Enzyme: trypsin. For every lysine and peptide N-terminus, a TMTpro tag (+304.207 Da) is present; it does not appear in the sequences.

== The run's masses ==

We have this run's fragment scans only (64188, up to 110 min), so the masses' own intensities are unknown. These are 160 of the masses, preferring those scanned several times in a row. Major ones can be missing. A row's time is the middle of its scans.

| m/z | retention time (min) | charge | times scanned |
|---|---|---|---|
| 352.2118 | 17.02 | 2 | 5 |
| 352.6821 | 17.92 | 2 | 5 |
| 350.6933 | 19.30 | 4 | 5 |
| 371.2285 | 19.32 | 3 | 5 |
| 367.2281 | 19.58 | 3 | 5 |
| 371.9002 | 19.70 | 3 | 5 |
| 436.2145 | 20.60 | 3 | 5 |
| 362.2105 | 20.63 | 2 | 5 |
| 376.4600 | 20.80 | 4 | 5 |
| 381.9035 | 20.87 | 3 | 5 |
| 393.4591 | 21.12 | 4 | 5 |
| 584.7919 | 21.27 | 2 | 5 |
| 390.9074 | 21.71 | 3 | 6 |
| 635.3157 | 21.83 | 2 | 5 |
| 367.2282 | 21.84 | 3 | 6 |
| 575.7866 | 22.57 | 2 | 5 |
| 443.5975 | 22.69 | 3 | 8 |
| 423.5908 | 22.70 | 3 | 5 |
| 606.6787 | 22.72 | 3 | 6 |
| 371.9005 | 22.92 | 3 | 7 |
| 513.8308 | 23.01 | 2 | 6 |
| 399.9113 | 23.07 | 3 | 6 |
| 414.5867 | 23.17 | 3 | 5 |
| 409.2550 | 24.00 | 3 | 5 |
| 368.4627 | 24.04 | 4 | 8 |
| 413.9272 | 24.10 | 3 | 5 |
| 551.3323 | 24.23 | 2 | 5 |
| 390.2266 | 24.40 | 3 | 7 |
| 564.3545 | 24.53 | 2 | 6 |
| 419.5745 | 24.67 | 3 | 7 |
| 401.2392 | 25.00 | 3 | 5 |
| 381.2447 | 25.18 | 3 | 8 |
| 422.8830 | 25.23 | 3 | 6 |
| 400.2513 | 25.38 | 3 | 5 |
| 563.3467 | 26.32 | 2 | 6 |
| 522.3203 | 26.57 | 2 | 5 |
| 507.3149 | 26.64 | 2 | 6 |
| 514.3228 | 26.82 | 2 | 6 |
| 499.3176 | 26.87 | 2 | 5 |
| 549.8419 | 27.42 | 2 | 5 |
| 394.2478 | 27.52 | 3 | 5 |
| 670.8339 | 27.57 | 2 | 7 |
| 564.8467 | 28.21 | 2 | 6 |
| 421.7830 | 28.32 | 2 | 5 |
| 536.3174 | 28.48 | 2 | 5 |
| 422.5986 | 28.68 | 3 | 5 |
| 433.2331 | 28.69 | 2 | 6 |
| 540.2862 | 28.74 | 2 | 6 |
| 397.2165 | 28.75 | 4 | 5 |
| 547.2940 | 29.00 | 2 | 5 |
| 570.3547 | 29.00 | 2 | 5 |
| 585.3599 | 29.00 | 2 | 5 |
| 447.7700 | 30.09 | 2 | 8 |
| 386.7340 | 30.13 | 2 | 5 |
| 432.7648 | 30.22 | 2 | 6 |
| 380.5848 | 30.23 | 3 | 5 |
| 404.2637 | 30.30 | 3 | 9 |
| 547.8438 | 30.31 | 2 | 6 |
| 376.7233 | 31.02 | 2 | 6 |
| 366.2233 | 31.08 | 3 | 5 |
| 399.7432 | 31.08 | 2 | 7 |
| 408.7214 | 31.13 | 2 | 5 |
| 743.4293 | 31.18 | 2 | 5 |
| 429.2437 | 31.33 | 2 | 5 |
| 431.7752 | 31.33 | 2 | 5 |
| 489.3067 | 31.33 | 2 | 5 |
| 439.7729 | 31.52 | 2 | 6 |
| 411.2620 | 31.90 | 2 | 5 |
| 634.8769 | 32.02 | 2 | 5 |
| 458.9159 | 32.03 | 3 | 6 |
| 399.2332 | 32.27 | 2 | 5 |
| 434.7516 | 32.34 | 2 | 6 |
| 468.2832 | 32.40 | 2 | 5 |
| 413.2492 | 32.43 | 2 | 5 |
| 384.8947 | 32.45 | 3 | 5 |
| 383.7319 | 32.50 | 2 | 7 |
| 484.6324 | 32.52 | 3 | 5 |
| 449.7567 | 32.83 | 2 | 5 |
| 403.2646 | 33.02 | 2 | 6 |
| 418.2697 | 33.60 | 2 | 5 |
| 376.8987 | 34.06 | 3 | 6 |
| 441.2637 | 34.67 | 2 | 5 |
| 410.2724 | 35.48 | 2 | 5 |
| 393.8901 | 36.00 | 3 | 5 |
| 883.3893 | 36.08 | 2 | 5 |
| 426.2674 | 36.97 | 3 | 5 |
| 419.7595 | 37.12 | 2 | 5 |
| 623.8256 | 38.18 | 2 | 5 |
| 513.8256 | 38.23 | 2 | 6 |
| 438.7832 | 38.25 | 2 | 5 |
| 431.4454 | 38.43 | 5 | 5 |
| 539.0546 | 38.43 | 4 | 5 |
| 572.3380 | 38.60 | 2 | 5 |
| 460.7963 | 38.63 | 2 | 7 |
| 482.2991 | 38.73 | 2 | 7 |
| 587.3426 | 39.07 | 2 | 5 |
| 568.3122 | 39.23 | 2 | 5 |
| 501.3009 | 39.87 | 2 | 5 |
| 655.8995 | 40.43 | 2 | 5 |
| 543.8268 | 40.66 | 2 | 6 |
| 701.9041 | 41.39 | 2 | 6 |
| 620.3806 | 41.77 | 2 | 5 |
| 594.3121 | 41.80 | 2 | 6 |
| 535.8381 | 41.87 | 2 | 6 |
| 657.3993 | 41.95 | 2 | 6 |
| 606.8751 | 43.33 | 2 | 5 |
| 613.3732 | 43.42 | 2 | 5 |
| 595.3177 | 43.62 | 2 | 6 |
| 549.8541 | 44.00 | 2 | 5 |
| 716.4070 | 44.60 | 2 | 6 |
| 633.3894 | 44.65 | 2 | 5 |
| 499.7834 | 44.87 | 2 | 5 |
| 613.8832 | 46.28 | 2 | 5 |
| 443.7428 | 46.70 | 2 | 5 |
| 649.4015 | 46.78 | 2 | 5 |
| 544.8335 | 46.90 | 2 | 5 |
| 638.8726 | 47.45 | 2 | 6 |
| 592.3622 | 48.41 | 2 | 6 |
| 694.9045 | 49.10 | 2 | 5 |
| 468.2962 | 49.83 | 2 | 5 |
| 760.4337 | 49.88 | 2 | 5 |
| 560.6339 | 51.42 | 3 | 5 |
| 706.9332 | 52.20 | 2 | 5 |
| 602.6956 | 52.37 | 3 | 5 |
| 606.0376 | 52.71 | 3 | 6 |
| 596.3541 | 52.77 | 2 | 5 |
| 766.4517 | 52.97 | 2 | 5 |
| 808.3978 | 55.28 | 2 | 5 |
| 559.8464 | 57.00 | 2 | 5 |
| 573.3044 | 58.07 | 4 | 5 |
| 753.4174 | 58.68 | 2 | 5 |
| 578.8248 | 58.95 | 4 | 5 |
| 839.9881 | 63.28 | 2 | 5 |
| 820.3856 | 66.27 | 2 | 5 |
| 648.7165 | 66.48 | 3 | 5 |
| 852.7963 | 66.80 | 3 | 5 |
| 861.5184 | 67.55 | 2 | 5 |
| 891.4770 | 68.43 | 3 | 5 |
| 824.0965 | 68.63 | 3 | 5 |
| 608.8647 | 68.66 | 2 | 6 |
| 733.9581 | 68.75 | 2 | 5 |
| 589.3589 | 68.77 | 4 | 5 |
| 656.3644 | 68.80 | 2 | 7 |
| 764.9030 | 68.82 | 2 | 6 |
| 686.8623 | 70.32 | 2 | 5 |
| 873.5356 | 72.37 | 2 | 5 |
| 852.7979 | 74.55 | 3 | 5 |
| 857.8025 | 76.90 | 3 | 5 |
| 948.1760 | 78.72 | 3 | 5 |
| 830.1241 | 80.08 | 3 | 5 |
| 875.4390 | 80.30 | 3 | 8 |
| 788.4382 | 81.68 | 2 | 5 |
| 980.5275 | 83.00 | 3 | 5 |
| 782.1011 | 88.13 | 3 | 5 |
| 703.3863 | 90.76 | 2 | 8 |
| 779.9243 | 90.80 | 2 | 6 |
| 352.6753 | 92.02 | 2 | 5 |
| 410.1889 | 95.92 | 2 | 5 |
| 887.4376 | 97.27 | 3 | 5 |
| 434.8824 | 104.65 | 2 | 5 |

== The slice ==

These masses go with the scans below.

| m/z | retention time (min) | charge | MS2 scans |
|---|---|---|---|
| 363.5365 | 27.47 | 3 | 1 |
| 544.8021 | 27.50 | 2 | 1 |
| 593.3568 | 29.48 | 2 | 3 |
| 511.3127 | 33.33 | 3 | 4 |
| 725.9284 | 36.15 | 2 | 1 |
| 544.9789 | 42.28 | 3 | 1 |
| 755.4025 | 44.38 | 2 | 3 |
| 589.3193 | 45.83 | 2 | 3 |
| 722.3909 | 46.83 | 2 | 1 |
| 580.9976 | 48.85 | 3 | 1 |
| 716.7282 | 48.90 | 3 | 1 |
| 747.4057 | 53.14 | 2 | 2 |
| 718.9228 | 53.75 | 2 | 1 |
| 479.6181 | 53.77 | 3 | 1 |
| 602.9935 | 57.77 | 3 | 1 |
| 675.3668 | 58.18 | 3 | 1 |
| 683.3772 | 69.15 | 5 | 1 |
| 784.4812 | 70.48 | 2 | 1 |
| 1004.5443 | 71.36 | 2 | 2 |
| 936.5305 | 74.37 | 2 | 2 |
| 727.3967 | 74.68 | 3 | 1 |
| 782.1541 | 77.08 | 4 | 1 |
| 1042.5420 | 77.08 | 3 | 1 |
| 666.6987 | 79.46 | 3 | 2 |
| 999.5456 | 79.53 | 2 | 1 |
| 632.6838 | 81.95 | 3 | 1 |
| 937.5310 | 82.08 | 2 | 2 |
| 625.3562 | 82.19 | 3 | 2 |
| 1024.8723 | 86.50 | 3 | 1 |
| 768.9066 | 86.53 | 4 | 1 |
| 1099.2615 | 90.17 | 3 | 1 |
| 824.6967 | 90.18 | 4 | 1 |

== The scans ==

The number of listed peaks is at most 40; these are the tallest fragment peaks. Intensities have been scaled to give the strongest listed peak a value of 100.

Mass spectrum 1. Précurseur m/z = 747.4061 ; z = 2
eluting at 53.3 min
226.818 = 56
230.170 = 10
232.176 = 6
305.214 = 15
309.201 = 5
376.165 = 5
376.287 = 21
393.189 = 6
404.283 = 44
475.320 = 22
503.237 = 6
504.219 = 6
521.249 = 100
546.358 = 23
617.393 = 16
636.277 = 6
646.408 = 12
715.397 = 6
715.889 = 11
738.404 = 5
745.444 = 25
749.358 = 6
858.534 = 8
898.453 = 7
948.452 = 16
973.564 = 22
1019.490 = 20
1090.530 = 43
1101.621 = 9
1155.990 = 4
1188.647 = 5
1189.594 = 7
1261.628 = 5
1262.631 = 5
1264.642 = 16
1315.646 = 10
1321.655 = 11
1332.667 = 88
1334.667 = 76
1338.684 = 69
Interpreted peaks:
- 305.214: tag ion
- 376.165: y3-NH3
- 376.287: a1
- 393.189: y3
- 404.283: b1
- 475.320: b2
- 503.237: y4-H2O
- 504.219: y4-NH3
- 521.249: y4
- 546.358: b3
- 617.393: b4
- 636.277: y5
- 738.404: prec-H2O++
- 745.444: b5
- 749.358: y6
- 858.534: b6
- 948.452: y8
- 973.564: b7
- 1019.490: y9
- 1090.530: y10
- 1101.621: b8
- 1188.647: b9
Peptide call: VAAAQLDQSMR (confidence 0.99)

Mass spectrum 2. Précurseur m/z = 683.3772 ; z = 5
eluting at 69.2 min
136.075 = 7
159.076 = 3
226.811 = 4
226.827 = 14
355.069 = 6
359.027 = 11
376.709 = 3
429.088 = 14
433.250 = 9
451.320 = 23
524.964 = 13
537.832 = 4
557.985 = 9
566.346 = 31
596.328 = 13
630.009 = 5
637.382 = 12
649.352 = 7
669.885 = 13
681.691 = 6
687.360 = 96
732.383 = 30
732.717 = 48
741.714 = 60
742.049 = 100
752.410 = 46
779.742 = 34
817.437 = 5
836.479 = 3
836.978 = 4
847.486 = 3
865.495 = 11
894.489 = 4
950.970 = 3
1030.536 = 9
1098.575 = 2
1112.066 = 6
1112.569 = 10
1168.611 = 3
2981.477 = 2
Interpreted peaks:
- 136.075: imm(Y)
- 159.076: internal TG
- 376.709: y4++
- 433.250: y5++
- 451.320: y1
- 524.964: b8+++
- 537.832: b4++
- 557.985: b9+++
- 566.346: y2
- 596.328: b10+++
- 630.009: b11+++
- 637.382: y3
- 669.885: b6++
- 687.360: b13+++
- 741.714: b14+++
- 742.049: b14+++ iso1
- 752.410: y4
- 836.479: b9++
- 836.978: b9++ iso1
- 847.486: y5-H2O
- 865.495: y5
- 1030.536: b13++
- 1112.066: b14++
- 1112.569: b14++ iso1
- 1168.611: b15++
Peptide call: HKAEYTPHVDTGDYIIVLN[+0.9840]ADK (confidence 0.99)

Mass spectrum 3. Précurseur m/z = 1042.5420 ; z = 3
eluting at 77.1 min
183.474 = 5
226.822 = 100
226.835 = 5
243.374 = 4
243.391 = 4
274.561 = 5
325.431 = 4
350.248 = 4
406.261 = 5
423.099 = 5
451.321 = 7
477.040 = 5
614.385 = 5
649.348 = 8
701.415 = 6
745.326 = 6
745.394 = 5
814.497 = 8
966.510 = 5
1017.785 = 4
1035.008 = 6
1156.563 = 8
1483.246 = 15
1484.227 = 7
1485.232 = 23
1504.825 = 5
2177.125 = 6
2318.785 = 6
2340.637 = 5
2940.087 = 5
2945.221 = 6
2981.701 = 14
Interpreted peaks:
- 406.261: b1
- 451.321: y1
- 614.385: y2
- 649.348: b4
- 701.415: y3
- 814.497: y4
- 966.510: b7
- 1035.008: b18++
- 1156.563: b21++
Peptide call: TGADFAVMSGGGIRDSIEAGDISYK (confidence 0.90)

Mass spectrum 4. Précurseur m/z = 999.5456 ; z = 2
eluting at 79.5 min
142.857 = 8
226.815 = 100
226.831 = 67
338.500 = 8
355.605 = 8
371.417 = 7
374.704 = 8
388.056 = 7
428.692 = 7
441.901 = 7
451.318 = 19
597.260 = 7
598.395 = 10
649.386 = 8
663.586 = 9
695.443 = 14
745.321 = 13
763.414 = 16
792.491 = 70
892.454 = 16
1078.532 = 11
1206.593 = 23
Interpreted peaks:
- 451.318: y1
- 598.395: y2
- 695.443: y3
- 763.414: b4
- 792.491: y4
- 892.454: b5
- 1078.532: b6
- 1206.593: b7
Peptide call: TEIDEWQPPFK (confidence 0.99)

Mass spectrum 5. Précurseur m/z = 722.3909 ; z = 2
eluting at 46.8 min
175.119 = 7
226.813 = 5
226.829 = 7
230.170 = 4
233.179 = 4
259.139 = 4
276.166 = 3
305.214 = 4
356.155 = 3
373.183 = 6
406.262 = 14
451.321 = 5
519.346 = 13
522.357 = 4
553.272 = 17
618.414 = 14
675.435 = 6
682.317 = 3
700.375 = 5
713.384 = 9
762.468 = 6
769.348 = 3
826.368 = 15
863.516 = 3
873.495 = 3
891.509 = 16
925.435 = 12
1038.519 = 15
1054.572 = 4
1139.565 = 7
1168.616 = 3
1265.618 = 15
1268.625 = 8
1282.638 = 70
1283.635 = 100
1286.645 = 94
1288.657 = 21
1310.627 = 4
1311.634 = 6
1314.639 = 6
Interpreted peaks:
- 175.119: y1
- 259.139: y2-NH3
- 276.166: y2
- 305.214: tag ion
- 373.183: y3-NH3
- 406.262: b1
- 519.346: b2
- 553.272: y4
- 618.414: b3
- 675.435: b4
- 682.317: y5
- 713.384: prec-H2O++
- 762.468: b5
- 769.348: y6
- 826.368: y7
- 863.516: a6
- 873.495: b6-H2O
- 891.509: b6
- 925.435: y8
- 1038.519: y9
- 1054.572: b7
- 1168.616: b8
Peptide call: TLVGSEYNTR (confidence 0.99)

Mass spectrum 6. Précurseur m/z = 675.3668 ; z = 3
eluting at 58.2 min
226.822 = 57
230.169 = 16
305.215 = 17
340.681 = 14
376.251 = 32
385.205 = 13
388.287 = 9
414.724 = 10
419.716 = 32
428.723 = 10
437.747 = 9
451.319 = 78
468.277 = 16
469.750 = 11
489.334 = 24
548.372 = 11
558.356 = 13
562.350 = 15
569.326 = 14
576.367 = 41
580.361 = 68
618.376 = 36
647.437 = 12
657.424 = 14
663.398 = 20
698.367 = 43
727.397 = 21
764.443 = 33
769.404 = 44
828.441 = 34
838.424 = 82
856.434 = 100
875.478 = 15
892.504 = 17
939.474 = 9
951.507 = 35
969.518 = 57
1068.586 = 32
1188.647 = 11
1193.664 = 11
Interpreted peaks:
- 305.215: tag ion
- 414.724: y4++
- 451.319: y1
- 468.277: b1
- 469.750: y5-H2O++
- 562.350: y2-H2O
- 569.326: b2
- 580.361: y2
- 663.398: y3-CH4SO
- 698.367: b3
- 727.397: y3
- 764.443: y4-CH4SO
- 769.404: b4
- 828.441: y4
- 838.424: b5-H2O
- 856.434: b5
- 892.504: y5-CH4SO
- 939.474: y5-NH3
- 951.507: b6-H2O
- 969.518: b6
- 1068.586: b7
Peptide call: YTEASLVQTM[+15.9949]EK (confidence 0.99)

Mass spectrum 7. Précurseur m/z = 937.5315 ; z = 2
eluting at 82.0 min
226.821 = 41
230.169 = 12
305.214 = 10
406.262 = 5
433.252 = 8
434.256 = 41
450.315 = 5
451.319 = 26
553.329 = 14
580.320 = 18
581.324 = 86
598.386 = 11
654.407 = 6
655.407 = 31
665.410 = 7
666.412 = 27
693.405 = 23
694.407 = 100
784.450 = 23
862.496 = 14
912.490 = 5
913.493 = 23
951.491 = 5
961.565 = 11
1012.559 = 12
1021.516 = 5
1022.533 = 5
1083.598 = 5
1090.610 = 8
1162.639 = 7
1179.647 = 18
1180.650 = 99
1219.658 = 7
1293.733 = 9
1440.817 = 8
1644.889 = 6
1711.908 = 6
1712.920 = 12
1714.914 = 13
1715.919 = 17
Interpreted peaks:
- 305.214: tag ion
- 406.262: a1
- 434.256: b1
- 451.319: y1
- 553.329: a2
- 581.324: b2
- 598.386: y2
- 655.407: y3
- 666.412: a3
- 694.407: b3
- 784.450: y4
- 862.496: b5
- 913.493: y5
- 961.565: b6
- 1012.559: y6
- 1083.598: y7
- 1090.610: b7
- 1162.639: y8-H2O
- 1180.650: y8
- 1219.658: b8
- 1293.733: y9
Peptide call: EFIPAVEEGFK (confidence 0.99)

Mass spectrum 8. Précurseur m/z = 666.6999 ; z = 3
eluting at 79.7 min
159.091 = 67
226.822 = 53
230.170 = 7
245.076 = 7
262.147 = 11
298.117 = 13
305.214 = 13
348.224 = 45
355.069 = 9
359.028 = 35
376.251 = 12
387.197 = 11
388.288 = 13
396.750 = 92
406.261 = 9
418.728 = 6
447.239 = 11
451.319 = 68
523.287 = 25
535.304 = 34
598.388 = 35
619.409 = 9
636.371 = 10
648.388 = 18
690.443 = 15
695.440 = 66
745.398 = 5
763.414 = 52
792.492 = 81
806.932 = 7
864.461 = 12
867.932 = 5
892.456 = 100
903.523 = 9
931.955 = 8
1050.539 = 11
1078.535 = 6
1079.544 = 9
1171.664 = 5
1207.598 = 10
Same neutral mass as scan 4, at another charge and at about the same time. Recurring here: scan 4's b4, b5, b6, y1, y2, y3 and y4.
Interpreted peaks:
- 159.091: imm(W)
- 245.076: internal DE
- 305.214: tag ion
- 348.224: y3++
- 396.750: y4++
- 406.261: b1
- 451.319: y1
- 535.304: b2
- 598.388: y2
- 648.388: b3
- 695.440: y3
- 745.398: b4-H2O
- 763.414: b4
- 792.492: y4
- 864.461: a5
- 892.456: b5
- 903.523: y5-NH3
- 1050.539: a6
- 1078.535: b6
Peptide call: TEIDEWQPPFK (confidence 0.99)

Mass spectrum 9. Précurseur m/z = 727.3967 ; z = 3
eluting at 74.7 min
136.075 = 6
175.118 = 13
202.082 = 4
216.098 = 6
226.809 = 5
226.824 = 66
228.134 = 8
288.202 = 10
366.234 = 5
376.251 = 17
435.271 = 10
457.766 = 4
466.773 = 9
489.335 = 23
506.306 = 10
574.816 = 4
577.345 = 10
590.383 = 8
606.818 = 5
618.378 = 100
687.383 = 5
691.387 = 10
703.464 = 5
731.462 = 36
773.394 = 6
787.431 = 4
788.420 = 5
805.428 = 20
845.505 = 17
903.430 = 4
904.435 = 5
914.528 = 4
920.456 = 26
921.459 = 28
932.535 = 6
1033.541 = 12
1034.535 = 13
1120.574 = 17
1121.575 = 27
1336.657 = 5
Interpreted peaks:
- 175.118: y1
- 202.082: internal NS
- 216.098: internal SQ
- 228.134: internal IN
- 288.202: y2
- 376.251: b1
- 435.271: y3
- 489.335: b2
- 506.306: y4
- 577.345: y5
- 590.383: a3
- 618.378: b3
- 691.387: y6
- 703.464: a4
- 731.462: b4
- 805.428: y7
- 845.505: b5
- 903.430: y8-NH3
- 914.528: b6-H2O
- 920.456: y8
- 921.459: y8 iso1
- 932.535: b6
- 1033.541: y9
- 1034.535: y9 iso1
- 1120.574: y10
Peptide call: ALEINSQSLDNNAAFIR (confidence 0.90)

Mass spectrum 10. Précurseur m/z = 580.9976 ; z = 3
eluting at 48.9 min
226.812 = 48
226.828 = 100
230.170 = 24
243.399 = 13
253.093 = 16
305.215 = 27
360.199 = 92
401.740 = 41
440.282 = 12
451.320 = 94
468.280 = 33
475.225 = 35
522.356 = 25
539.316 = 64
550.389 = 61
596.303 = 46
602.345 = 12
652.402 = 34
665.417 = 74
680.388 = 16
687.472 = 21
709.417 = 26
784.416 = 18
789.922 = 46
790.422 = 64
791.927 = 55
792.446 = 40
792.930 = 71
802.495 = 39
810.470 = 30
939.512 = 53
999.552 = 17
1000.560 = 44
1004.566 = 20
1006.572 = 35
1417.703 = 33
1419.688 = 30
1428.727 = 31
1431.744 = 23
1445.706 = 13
Interpreted peaks:
- 305.215: tag ion
- 401.740: y4++
- 440.282: a1
- 451.320: y1
- 468.280: b1
- 539.316: b2
- 550.389: y2
- 596.303: b8++
- 652.402: b3
- 665.417: y3
- 709.417: b4
- 810.470: b5
- 939.512: b6
Peptide call: YAIGTQ[+0.9840]HDVK (confidence 0.99)

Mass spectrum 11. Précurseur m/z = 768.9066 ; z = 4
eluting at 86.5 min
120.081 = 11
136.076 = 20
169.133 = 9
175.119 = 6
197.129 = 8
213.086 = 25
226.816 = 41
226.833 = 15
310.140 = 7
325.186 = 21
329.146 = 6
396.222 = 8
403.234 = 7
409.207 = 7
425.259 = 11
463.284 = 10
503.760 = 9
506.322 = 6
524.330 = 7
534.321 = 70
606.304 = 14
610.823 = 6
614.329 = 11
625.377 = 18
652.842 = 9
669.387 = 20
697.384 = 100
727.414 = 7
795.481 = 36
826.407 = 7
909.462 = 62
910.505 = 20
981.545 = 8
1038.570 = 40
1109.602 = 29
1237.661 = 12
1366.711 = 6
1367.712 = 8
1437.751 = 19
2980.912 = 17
Interpreted peaks:
- 120.081: imm(F)
- 136.076: imm(Y)
- 169.133: internal PV-CO
- 175.119: y1
- 197.129: internal PV
- 213.086: internal PD
- 310.140: internal PDP
- 325.186: internal PVQ
- 329.146: internal AEQ
- 396.222: internal PVQA
- 403.234: internal AAFI
- 409.207: internal PDPV
- 425.259: y3
- 463.284: b2
- 506.322: a3
- 524.330: y4
- 534.321: b3
- 610.823: y12-NH3++
- 614.329: internal PVQAAF
- 625.377: y5
- 669.387: a4
- 697.384: b4
- 795.481: y7
- 909.462: b6
- 910.505: y8
- 981.545: y9
- 1038.570: y10
- 1109.602: y11
- 1237.661: y12
- 1366.711: y13
- 1367.712: y13 iso1
- 1437.751: y14
Peptide call: GTAYPDPVQAAFIAEQAGADGITVHLR (confidence 0.99)

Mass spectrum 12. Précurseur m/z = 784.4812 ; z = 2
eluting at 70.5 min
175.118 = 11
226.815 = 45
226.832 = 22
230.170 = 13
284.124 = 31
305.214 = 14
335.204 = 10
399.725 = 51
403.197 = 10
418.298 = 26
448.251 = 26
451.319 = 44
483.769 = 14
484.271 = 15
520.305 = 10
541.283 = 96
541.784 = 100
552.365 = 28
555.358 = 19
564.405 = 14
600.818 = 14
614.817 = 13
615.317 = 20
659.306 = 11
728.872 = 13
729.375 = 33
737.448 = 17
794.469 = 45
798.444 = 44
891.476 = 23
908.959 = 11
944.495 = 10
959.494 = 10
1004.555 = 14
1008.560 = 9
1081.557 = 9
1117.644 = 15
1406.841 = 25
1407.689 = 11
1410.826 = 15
Interpreted peaks:
- 305.214: tag ion
- 451.319: y1
- 520.305: b2
- 564.405: y2
- 891.476: b5
- 1004.555: b6
- 1117.644: b7
Peptide call: SQLEEIIK (confidence 0.90)

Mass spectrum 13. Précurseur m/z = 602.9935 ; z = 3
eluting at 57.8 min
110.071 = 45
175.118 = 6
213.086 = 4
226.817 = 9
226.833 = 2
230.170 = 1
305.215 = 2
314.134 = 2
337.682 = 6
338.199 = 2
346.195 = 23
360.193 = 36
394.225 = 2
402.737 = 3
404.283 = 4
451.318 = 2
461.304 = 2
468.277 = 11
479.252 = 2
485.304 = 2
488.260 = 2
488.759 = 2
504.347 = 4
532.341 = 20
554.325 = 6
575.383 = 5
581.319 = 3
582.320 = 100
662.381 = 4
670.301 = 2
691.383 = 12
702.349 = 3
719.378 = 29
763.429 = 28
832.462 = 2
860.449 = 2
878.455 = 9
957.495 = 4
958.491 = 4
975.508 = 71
Interpreted peaks:
- 110.071: imm(H)
- 175.118: y1
- 213.086: internal PD
- 305.215: tag ion
- 314.134: internal PDT
- 360.193: b3++
- 468.277: b1
- 479.252: y9-H2O++
- 488.260: y9++
- 488.759: y9++ iso1
- 554.325: a2
- 582.320: b2
- 662.381: y6
- 691.383: a3
- 702.349: b3-NH3
- 719.378: b3
- 763.429: y7
- 832.462: b4
- 860.449: y8-H2O
- 878.455: y8
- 957.495: y9-H2O
- 958.491: y9-H2O iso1
- 975.508: y9
Peptide call: YNHIPDTSSLSIR (confidence 0.99)

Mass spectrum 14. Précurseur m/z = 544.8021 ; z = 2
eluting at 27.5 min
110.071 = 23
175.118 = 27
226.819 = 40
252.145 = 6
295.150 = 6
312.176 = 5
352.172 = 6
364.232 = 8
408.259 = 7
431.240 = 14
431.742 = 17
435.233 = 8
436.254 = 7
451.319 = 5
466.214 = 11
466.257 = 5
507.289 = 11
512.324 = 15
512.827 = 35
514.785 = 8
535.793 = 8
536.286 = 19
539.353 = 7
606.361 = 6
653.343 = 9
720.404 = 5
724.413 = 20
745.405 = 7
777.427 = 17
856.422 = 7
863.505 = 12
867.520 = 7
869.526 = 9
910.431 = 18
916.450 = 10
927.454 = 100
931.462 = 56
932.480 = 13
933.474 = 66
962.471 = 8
Interpreted peaks:
- 110.071: imm(H)
- 175.118: y1
- 295.150: y2-NH3
- 312.176: y2
- 352.172: y3-NH3
- 408.259: a1
- 436.254: b1
- 466.214: y4-NH3
- 507.289: b2
- 535.793: prec-H2O++
- 536.286: prec-NH3++
- 606.361: b3
- 653.343: y6
- 720.404: b4
- 777.427: b5
Peptide call: MAVNGHR (confidence 0.99)

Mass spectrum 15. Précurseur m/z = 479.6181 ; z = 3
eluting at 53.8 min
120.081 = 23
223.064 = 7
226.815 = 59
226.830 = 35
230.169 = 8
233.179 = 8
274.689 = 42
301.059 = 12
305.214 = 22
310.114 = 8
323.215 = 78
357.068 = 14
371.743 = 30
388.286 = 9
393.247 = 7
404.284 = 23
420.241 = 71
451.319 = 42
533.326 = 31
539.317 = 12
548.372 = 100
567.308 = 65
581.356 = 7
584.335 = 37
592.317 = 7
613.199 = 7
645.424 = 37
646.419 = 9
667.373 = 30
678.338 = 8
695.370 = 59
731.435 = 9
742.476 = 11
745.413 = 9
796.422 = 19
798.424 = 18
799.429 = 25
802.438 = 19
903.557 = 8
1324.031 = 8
Interpreted peaks:
- 120.081: imm(F)
- 274.689: y2++
- 305.214: tag ion
- 323.215: y3++
- 371.743: y4++
- 420.241: b1
- 451.319: y1
- 539.317: a2
- 548.372: y2
- 567.308: b2
- 645.424: y3
- 667.373: a3
- 678.338: b3-NH3
- 695.370: b3
- 742.476: y4
Peptide call: DFQPPPK (confidence 0.99)

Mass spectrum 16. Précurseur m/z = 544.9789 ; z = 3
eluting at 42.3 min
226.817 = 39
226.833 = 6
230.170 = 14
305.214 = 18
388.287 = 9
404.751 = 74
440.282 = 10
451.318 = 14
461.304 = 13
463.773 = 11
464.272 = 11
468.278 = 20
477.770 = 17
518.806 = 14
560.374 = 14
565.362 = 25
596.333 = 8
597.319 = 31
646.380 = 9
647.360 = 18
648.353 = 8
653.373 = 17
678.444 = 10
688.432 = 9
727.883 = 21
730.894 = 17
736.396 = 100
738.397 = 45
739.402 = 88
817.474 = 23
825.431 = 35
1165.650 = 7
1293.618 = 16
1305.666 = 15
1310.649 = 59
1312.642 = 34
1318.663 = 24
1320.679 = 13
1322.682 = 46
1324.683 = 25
Interpreted peaks:
- 305.214: tag ion
- 404.751: y4++
- 440.282: a1
- 468.278: b1
- 518.806: y6++
- 597.319: b2
- 825.431: b4
- 1165.650: y7
Peptide call: YEIDNSKR (confidence 0.30); other (confidence 0.70)

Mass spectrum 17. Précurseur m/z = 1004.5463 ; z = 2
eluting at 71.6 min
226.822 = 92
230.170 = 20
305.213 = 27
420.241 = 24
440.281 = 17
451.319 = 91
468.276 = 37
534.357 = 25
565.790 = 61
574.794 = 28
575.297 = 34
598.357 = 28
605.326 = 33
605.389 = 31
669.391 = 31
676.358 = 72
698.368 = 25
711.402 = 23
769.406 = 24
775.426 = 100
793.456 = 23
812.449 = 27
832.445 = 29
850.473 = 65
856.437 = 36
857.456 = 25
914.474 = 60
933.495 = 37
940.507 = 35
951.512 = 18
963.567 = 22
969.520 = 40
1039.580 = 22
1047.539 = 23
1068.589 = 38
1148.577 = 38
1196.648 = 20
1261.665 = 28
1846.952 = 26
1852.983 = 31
Relative to scan 6, the neutral mass is about 16.00 Da lighter. Recurring here: that scan's b1, b3, b4, b5, b6, b7 and y1. Shifted by that mass: scan 6's y3 to 711.402, y4 to 812.449.
Interpreted peaks:
- 305.213: tag ion
- 440.281: a1
- 451.319: y1
- 468.276: b1
- 698.368: b3
- 711.402: y3
- 769.406: b4
- 812.449: y4
- 856.437: b5
- 940.507: y5
- 951.512: b6-H2O
- 969.520: b6
- 1039.580: y6
- 1068.589: b7
- 1196.648: b8
Peptide call: YTEASLVQTMEK (confidence 0.99)

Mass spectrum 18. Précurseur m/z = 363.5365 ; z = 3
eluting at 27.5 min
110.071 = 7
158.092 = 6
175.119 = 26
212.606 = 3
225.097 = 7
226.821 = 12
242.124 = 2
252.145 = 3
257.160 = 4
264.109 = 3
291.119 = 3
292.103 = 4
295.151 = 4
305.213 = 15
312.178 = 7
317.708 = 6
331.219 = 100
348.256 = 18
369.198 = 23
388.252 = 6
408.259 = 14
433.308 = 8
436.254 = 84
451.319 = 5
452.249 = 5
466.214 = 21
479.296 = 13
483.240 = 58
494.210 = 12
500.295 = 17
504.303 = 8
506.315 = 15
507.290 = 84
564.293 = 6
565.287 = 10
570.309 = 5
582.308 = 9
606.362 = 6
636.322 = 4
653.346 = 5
The same neutral mass as scan 14, in a different charge state and at about the same time. The peaks in common include scan 14's b1, b2, b3, y1, y2 and y6.
Interpreted peaks:
- 110.071: imm(H)
- 158.092: y1-NH3
- 175.119: y1
- 242.124: y4++
- 295.151: y2-NH3
- 305.213: tag ion
- 312.178: y2
- 369.198: y3
- 408.259: a1
- 436.254: b1
- 466.214: y4-NH3
- 479.296: a2
- 483.240: y4
- 507.290: b2
- 565.287: y5-NH3
- 582.308: y5
- 606.362: b3
- 636.322: y6-NH3
- 653.346: y6
Peptide call: MAVNGHR (confidence 0.99)

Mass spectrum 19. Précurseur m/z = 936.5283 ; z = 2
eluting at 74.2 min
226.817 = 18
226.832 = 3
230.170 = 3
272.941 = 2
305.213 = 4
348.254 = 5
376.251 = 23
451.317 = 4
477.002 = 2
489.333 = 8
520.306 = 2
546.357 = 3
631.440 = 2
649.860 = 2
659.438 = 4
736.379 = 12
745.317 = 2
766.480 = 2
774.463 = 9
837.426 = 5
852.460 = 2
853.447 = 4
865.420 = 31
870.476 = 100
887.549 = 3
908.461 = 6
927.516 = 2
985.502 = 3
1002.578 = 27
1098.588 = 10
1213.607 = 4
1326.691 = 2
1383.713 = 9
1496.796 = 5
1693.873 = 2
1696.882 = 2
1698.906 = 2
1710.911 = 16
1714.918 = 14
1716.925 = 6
Interpreted peaks:
- 305.213: tag ion
- 348.254: a1
- 376.251: b1
- 489.333: b2
- 546.357: b3
- 631.440: a4
- 659.438: b4
- 774.463: b5
- 852.460: y8-H2O
- 853.447: y8-NH3
- 870.476: y8
- 887.549: b6
- 927.516: prec-H2O++
- 985.502: y9
- 1002.578: b7
- 1098.588: y10
- 1213.607: y11
- 1326.691: y12
- 1383.713: y13
- 1496.796: y14
Peptide call: AIGIDIDPQAIQASR (confidence 0.99)

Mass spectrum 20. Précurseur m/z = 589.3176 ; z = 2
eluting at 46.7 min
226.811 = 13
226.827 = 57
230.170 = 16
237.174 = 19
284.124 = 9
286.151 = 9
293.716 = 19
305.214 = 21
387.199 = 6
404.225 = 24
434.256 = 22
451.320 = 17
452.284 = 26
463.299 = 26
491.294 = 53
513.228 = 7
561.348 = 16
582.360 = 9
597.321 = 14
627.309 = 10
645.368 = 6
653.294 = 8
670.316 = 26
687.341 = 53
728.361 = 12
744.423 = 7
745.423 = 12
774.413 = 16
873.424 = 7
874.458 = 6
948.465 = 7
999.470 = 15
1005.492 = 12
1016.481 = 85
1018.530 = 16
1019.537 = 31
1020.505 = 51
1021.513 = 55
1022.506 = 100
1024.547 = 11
Interpreted peaks:
- 284.124: internal PGE
- 286.151: y2-NH3
- 305.214: tag ion
- 387.199: y3-NH3
- 404.225: y3
- 463.299: a1
- 491.294: b1
- 513.228: internal PGETQ
- 645.368: b3
- 670.316: y6-NH3
- 687.341: y6
- 774.413: b4
Peptide call: WPGETQR (confidence 0.80); other (confidence 0.20)

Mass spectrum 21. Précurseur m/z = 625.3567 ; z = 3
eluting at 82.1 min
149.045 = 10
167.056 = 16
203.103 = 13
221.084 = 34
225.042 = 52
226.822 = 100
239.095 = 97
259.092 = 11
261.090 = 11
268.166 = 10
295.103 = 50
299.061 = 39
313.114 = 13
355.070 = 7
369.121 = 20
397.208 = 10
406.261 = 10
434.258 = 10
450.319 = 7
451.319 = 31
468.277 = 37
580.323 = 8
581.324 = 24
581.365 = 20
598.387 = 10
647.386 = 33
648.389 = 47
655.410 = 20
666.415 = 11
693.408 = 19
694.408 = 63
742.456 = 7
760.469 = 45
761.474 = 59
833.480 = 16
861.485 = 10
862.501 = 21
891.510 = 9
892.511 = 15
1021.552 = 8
The same neutral mass as scan 7, at another charge and at about the same time. Shared peaks include that scan's b1, b2, b3, b5, y1, y2 and y3.
Interpreted peaks:
- 268.166: internal PAV
- 397.208: internal PAVE
- 406.261: a1
- 434.258: b1
- 451.319: y1
- 581.324: b2
- 581.365: y2-NH3
- 598.387: y2
- 655.410: y3
- 666.415: a3
- 694.408: b3
- 862.501: b5
Peptide call: EFIPAVEEGFK (confidence 0.99)

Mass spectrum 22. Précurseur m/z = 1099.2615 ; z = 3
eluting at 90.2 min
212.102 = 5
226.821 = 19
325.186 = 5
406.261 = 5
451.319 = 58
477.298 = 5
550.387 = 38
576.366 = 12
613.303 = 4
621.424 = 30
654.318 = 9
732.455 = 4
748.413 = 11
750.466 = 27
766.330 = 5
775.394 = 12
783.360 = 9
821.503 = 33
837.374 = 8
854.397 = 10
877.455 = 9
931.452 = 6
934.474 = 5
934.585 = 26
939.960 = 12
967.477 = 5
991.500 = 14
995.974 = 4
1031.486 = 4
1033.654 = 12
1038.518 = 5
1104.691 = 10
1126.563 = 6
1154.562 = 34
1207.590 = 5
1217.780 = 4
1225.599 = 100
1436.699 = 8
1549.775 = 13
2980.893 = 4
Interpreted peaks:
- 212.102: internal PN
- 325.186: internal PNL
- 406.261: b1
- 451.319: y1
- 477.298: b2
- 550.387: y2
- 576.366: b3
- 621.424: y3
- 732.455: y4-H2O
- 748.413: b5
- 750.466: y4
- 821.503: y5
- 877.455: b6
- 934.474: b7
- 934.585: y6
- 991.500: b8
- 1033.654: y7
- 1104.691: y8
- 1126.563: a9
- 1154.562: b9
- 1207.590: b10-H2O
- 1217.780: y9
- 1225.599: b10
- 1436.699: b12
- 1549.775: b13
Peptide call: TAVGDEGGYAPNLGSNAEALAVIAEAVK (confidence 0.99)

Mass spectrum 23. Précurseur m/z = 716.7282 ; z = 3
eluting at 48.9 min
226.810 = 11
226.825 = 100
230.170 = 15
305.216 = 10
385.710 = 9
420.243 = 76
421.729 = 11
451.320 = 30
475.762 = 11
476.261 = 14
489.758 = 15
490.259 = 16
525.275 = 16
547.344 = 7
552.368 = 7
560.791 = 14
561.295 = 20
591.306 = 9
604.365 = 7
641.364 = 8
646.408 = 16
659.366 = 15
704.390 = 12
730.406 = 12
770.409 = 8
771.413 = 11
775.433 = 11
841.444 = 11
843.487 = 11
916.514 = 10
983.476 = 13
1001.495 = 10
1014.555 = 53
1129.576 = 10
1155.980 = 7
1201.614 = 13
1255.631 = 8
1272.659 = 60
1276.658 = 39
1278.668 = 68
Interpreted peaks:
- 305.216: tag ion
- 385.710: b4++
- 451.320: y1
- 489.758: b6++
- 490.259: b6++ iso1
- 525.275: b7++
- 552.368: y2
- 560.791: b8++
- 561.295: b8++ iso1
- 641.364: b3
- 770.409: b4
- 841.444: b5
Peptide call: HQAEAHAAIDTFTK (confidence 0.90)

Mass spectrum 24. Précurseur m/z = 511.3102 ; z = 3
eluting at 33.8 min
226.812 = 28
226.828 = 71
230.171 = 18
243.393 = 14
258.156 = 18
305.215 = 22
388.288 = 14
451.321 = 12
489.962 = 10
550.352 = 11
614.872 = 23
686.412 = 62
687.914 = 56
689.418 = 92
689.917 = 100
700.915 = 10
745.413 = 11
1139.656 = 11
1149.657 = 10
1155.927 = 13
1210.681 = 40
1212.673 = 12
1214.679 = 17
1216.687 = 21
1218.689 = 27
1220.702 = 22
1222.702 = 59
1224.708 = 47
Interpreted peaks: no ion series assigned
Peptide call: unidentified

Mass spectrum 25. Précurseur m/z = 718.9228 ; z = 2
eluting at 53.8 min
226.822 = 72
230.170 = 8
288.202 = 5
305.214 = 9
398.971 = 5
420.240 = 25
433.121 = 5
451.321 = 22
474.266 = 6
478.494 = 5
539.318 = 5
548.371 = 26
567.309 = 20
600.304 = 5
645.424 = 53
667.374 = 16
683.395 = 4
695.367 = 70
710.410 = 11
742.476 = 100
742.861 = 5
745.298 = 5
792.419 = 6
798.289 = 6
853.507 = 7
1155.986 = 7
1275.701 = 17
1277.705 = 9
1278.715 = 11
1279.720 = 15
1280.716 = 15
Same neutral mass as scan 15, at another charge and at about the same time. Recurring here: scan 15's b1, b2, b3, y1, y2, y3 and y4.
Interpreted peaks:
- 305.214: tag ion
- 420.240: b1
- 451.321: y1
- 539.318: a2
- 548.371: y2
- 567.309: b2
- 645.424: y3
- 667.374: a3
- 695.367: b3
- 710.410: prec-NH3++
- 742.476: y4
- 792.419: b4
- 853.507: y5-NH3
Peptide call: DFQPPPK (confidence 0.99)

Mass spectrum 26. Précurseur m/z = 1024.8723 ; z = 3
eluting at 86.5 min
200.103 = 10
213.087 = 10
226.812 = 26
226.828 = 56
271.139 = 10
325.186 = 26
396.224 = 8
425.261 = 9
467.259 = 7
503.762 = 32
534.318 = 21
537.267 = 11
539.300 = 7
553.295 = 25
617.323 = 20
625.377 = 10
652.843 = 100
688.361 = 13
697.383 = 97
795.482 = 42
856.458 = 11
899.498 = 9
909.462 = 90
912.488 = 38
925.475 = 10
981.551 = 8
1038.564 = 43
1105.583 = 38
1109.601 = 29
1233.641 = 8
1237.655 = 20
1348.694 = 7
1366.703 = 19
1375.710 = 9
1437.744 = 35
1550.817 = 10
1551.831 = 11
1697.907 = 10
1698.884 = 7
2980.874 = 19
The same neutral mass as scan 11, at another charge and at about the same time. The peaks in common include scan 11's y5, y7, y9, y10, y11, y12, y13 and y14.
Interpreted peaks:
- 200.103: internal QA
- 213.087: internal PD
- 271.139: internal QAA
- 325.186: internal PVQ
- 396.224: internal PVQA
- 425.261: y3
- 467.259: internal PVQAA
- 534.318: b3
- 537.267: internal PDPVQ
- 625.377: y5
- 697.383: b4
- 795.482: y7
- 909.462: b6
- 981.551: y9
- 1038.564: y10
- 1105.583: b8
- 1109.601: y11
- 1233.641: b9
- 1237.655: y12
- 1348.694: y13-H2O
- 1366.703: y13
- 1375.710: b11
- 1437.744: y14
- 1550.817: y15
- 1551.831: y15 iso1
- 1697.907: y16
Peptide call: GTAYPDPVQAAFIAEQAGADGITVHLR (confidence 0.99)

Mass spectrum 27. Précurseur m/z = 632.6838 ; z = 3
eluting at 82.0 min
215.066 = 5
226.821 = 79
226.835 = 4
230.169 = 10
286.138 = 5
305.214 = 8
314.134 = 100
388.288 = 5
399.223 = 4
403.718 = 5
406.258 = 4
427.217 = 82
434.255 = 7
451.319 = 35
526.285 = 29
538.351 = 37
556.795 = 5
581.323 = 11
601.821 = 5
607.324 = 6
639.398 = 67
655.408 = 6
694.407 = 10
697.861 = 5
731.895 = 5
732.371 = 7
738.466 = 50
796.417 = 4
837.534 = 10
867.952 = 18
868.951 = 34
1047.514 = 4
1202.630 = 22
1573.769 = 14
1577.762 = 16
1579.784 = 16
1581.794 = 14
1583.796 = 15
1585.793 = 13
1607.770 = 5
Interpreted peaks:
- 305.214: tag ion
- 403.718: y4++
- 406.258: a1
- 434.255: b1
- 451.319: y1
- 581.323: b2
- 601.821: y8++
- 655.408: y3
- 694.407: b3
- 731.895: y10++
- 1202.630: y8
Peptide call: EFIPAVEEGFK and a sodium ion in place of a proton (+21.982 Da), position not fixed by the fragments (confidence 0.40); other (confidence 0.60)

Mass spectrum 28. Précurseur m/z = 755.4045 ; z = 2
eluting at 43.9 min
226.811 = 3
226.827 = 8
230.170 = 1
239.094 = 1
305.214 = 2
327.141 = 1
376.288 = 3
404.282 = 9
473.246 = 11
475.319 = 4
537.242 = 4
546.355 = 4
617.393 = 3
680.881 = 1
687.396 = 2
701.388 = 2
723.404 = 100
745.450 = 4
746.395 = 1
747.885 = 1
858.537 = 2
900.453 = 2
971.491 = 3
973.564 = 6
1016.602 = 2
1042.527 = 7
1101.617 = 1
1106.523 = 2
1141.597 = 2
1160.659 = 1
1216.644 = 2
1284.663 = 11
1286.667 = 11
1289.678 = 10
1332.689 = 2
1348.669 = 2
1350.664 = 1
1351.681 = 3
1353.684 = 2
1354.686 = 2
Relative to scan 1, this peptide measures about 16.00 Da heavier. The peaks in common include that scan's b1, b2, b3, b4, b5, b6, b7 and b8. Moved by the same mass: that scan's y4 to 537.242, y10 to 1106.523.
Interpreted peaks:
- 305.214: tag ion
- 376.288: a1
- 404.282: b1
- 473.246: y4-CH4SO
- 475.319: b2
- 537.242: y4
- 546.355: b3
- 617.393: b4
- 723.404: prec-CH4SO++
- 745.450: b5
- 746.395: prec-H2O++
- 858.537: b6
- 900.453: y8-CH4SO
- 971.491: y9-CH4SO
- 973.564: b7
- 1042.527: y10-CH4SO
- 1101.617: b8
- 1106.523: y10
Peptide call: VAAAQLDQSM[+15.9949]R (confidence 0.99)

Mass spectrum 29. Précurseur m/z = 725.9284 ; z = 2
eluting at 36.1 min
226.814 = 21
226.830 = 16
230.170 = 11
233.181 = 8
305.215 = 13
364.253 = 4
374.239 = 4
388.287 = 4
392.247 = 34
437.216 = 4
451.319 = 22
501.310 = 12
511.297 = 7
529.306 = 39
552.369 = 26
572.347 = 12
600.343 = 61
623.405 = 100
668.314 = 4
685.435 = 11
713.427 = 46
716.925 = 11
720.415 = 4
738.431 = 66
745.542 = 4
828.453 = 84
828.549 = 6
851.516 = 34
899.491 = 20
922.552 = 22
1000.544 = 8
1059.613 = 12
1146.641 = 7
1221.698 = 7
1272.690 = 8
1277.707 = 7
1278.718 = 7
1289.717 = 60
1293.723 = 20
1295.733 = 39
Interpreted peaks:
- 305.215: tag ion
- 364.253: a1
- 392.247: b1
- 437.216: internal HIEG
- 451.319: y1
- 501.310: a2
- 511.297: b2-H2O
- 529.306: b2
- 552.369: y2
- 623.405: y3
- 716.925: prec-H2O++
- 828.453: b5
- 899.491: b6
- 922.552: y6
- 1000.544: b7
- 1059.613: y7
Peptide call: SHIEGATK (confidence 0.95)

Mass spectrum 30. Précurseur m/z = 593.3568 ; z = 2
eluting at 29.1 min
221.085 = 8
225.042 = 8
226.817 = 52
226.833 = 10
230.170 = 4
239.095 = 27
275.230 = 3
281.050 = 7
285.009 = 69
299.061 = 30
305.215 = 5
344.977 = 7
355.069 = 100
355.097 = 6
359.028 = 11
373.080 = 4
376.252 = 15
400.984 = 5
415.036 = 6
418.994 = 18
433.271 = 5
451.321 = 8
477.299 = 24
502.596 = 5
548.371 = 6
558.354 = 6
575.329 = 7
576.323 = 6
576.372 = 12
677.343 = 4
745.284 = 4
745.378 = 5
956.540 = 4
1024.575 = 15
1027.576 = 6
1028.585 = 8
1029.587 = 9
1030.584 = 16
Interpreted peaks: no ion series assigned
Peptide call: unidentified

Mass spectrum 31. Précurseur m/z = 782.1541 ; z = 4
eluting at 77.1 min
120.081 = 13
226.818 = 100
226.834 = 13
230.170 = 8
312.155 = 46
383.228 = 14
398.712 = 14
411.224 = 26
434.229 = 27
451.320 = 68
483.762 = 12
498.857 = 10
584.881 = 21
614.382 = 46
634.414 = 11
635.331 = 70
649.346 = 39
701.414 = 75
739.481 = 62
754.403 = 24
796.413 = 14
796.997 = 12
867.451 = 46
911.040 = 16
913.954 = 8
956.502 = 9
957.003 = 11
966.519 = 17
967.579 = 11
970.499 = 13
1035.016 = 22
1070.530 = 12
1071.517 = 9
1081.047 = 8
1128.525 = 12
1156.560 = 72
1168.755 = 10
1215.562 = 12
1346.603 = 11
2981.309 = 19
The same neutral mass as scan 3, at another charge and at about the same time. The peaks in common include scan 3's b4, b7, b18++, b21++, y1, y2 and y3.
Interpreted peaks:
- 120.081: imm(F)
- 451.320: y1
- 614.382: y2
- 649.346: b4
- 701.414: y3
- 796.413: b5
- 867.451: b6
- 913.954: b16++
- 966.519: b7
- 970.499: b17++
- 1035.016: b18++
- 1070.530: b19++
- 1156.560: b21++
Peptide call: TGADFAVMSGGGIRDSIEAGDISYK (confidence 0.99)

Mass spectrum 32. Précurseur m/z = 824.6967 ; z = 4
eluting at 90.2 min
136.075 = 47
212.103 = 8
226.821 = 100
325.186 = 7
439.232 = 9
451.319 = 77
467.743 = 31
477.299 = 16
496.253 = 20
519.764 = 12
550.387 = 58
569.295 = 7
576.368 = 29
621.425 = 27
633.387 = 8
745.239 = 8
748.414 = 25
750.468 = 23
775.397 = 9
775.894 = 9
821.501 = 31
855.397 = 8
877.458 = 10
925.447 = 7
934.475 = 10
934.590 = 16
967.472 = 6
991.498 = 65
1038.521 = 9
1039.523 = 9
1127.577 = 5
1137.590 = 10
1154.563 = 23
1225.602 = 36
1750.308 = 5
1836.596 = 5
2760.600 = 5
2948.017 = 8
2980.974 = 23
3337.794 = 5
The same neutral mass as scan 22, at another charge and at about the same time. Shared peaks include scan 22's b9, b10, y1, y2, y3, y4, y5 and y6.
Interpreted peaks:
- 136.075: imm(Y)
- 212.103: internal PN
- 325.186: internal PNL
- 451.319: y1
- 477.299: b2
- 550.387: y2
- 576.368: b3
- 621.425: y3
- 633.387: b4
- 748.414: b5
- 750.468: y4
- 821.501: y5
- 877.458: b6
- 934.475: b7
- 934.590: y6
- 991.498: b8
- 1154.563: b9
- 1225.602: b10
Peptide call: TAVGDEGGYAPNLGSNAEALAVIAEAVK (confidence 0.99)

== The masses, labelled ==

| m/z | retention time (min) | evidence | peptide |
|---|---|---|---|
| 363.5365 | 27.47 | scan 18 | MAVNGHR |
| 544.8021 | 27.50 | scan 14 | MAVNGHR |
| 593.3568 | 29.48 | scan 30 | unassigned |
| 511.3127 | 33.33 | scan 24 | unassigned |
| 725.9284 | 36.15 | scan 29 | SHIEGATK |
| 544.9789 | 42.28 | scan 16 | YEIDNSKR (only a guess) |
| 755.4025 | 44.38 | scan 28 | VAAAQLDQSM[+15.9949]R |
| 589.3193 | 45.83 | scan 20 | WPGETQR (uncertain) |
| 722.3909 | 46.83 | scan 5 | TLVGSEYNTR |
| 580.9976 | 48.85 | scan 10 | YAIGTQ[+0.9840]HDVK |
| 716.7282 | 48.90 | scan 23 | HQAEAHAAIDTFTK |
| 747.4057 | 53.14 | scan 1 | VAAAQLDQSMR |
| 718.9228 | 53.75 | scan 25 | DFQPPPK |
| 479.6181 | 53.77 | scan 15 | DFQPPPK |
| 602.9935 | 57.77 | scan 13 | YNHIPDTSSLSIR |
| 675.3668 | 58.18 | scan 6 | YTEASLVQTM[+15.9949]EK |
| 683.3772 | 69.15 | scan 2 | HKAEYTPHVDTGDYIIVLN[+0.9840]ADK |
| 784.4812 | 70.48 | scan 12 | SQLEEIIK |
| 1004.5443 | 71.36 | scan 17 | YTEASLVQTMEK |
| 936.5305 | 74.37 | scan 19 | AIGIDIDPQAIQASR |
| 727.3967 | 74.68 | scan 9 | ALEINSQSLDNNAAFIR |
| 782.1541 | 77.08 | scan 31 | TGADFAVMSGGGIRDSIEAGDISYK |
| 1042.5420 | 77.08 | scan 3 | TGADFAVMSGGGIRDSIEAGDISYK |
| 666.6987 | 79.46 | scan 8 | TEIDEWQPPFK |
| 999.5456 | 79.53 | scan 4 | TEIDEWQPPFK |
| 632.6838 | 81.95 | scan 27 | EFIPAVEEGFK with a sodium ion in place of a proton (+21.982 Da) (unlocalised) (only a guess) |
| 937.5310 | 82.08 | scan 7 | EFIPAVEEGFK |
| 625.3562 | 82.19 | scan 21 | EFIPAVEEGFK |
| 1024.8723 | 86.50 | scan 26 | GTAYPDPVQAAFIAEQAGADGITVHLR |
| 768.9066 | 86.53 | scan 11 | GTAYPDPVQAAFIAEQAGADGITVHLR |
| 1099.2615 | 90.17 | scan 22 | TAVGDEGGYAPNLGSNAEALAVIAEAVK |
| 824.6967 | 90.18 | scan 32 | TAVGDEGGYAPNLGSNAEALAVIAEAVK |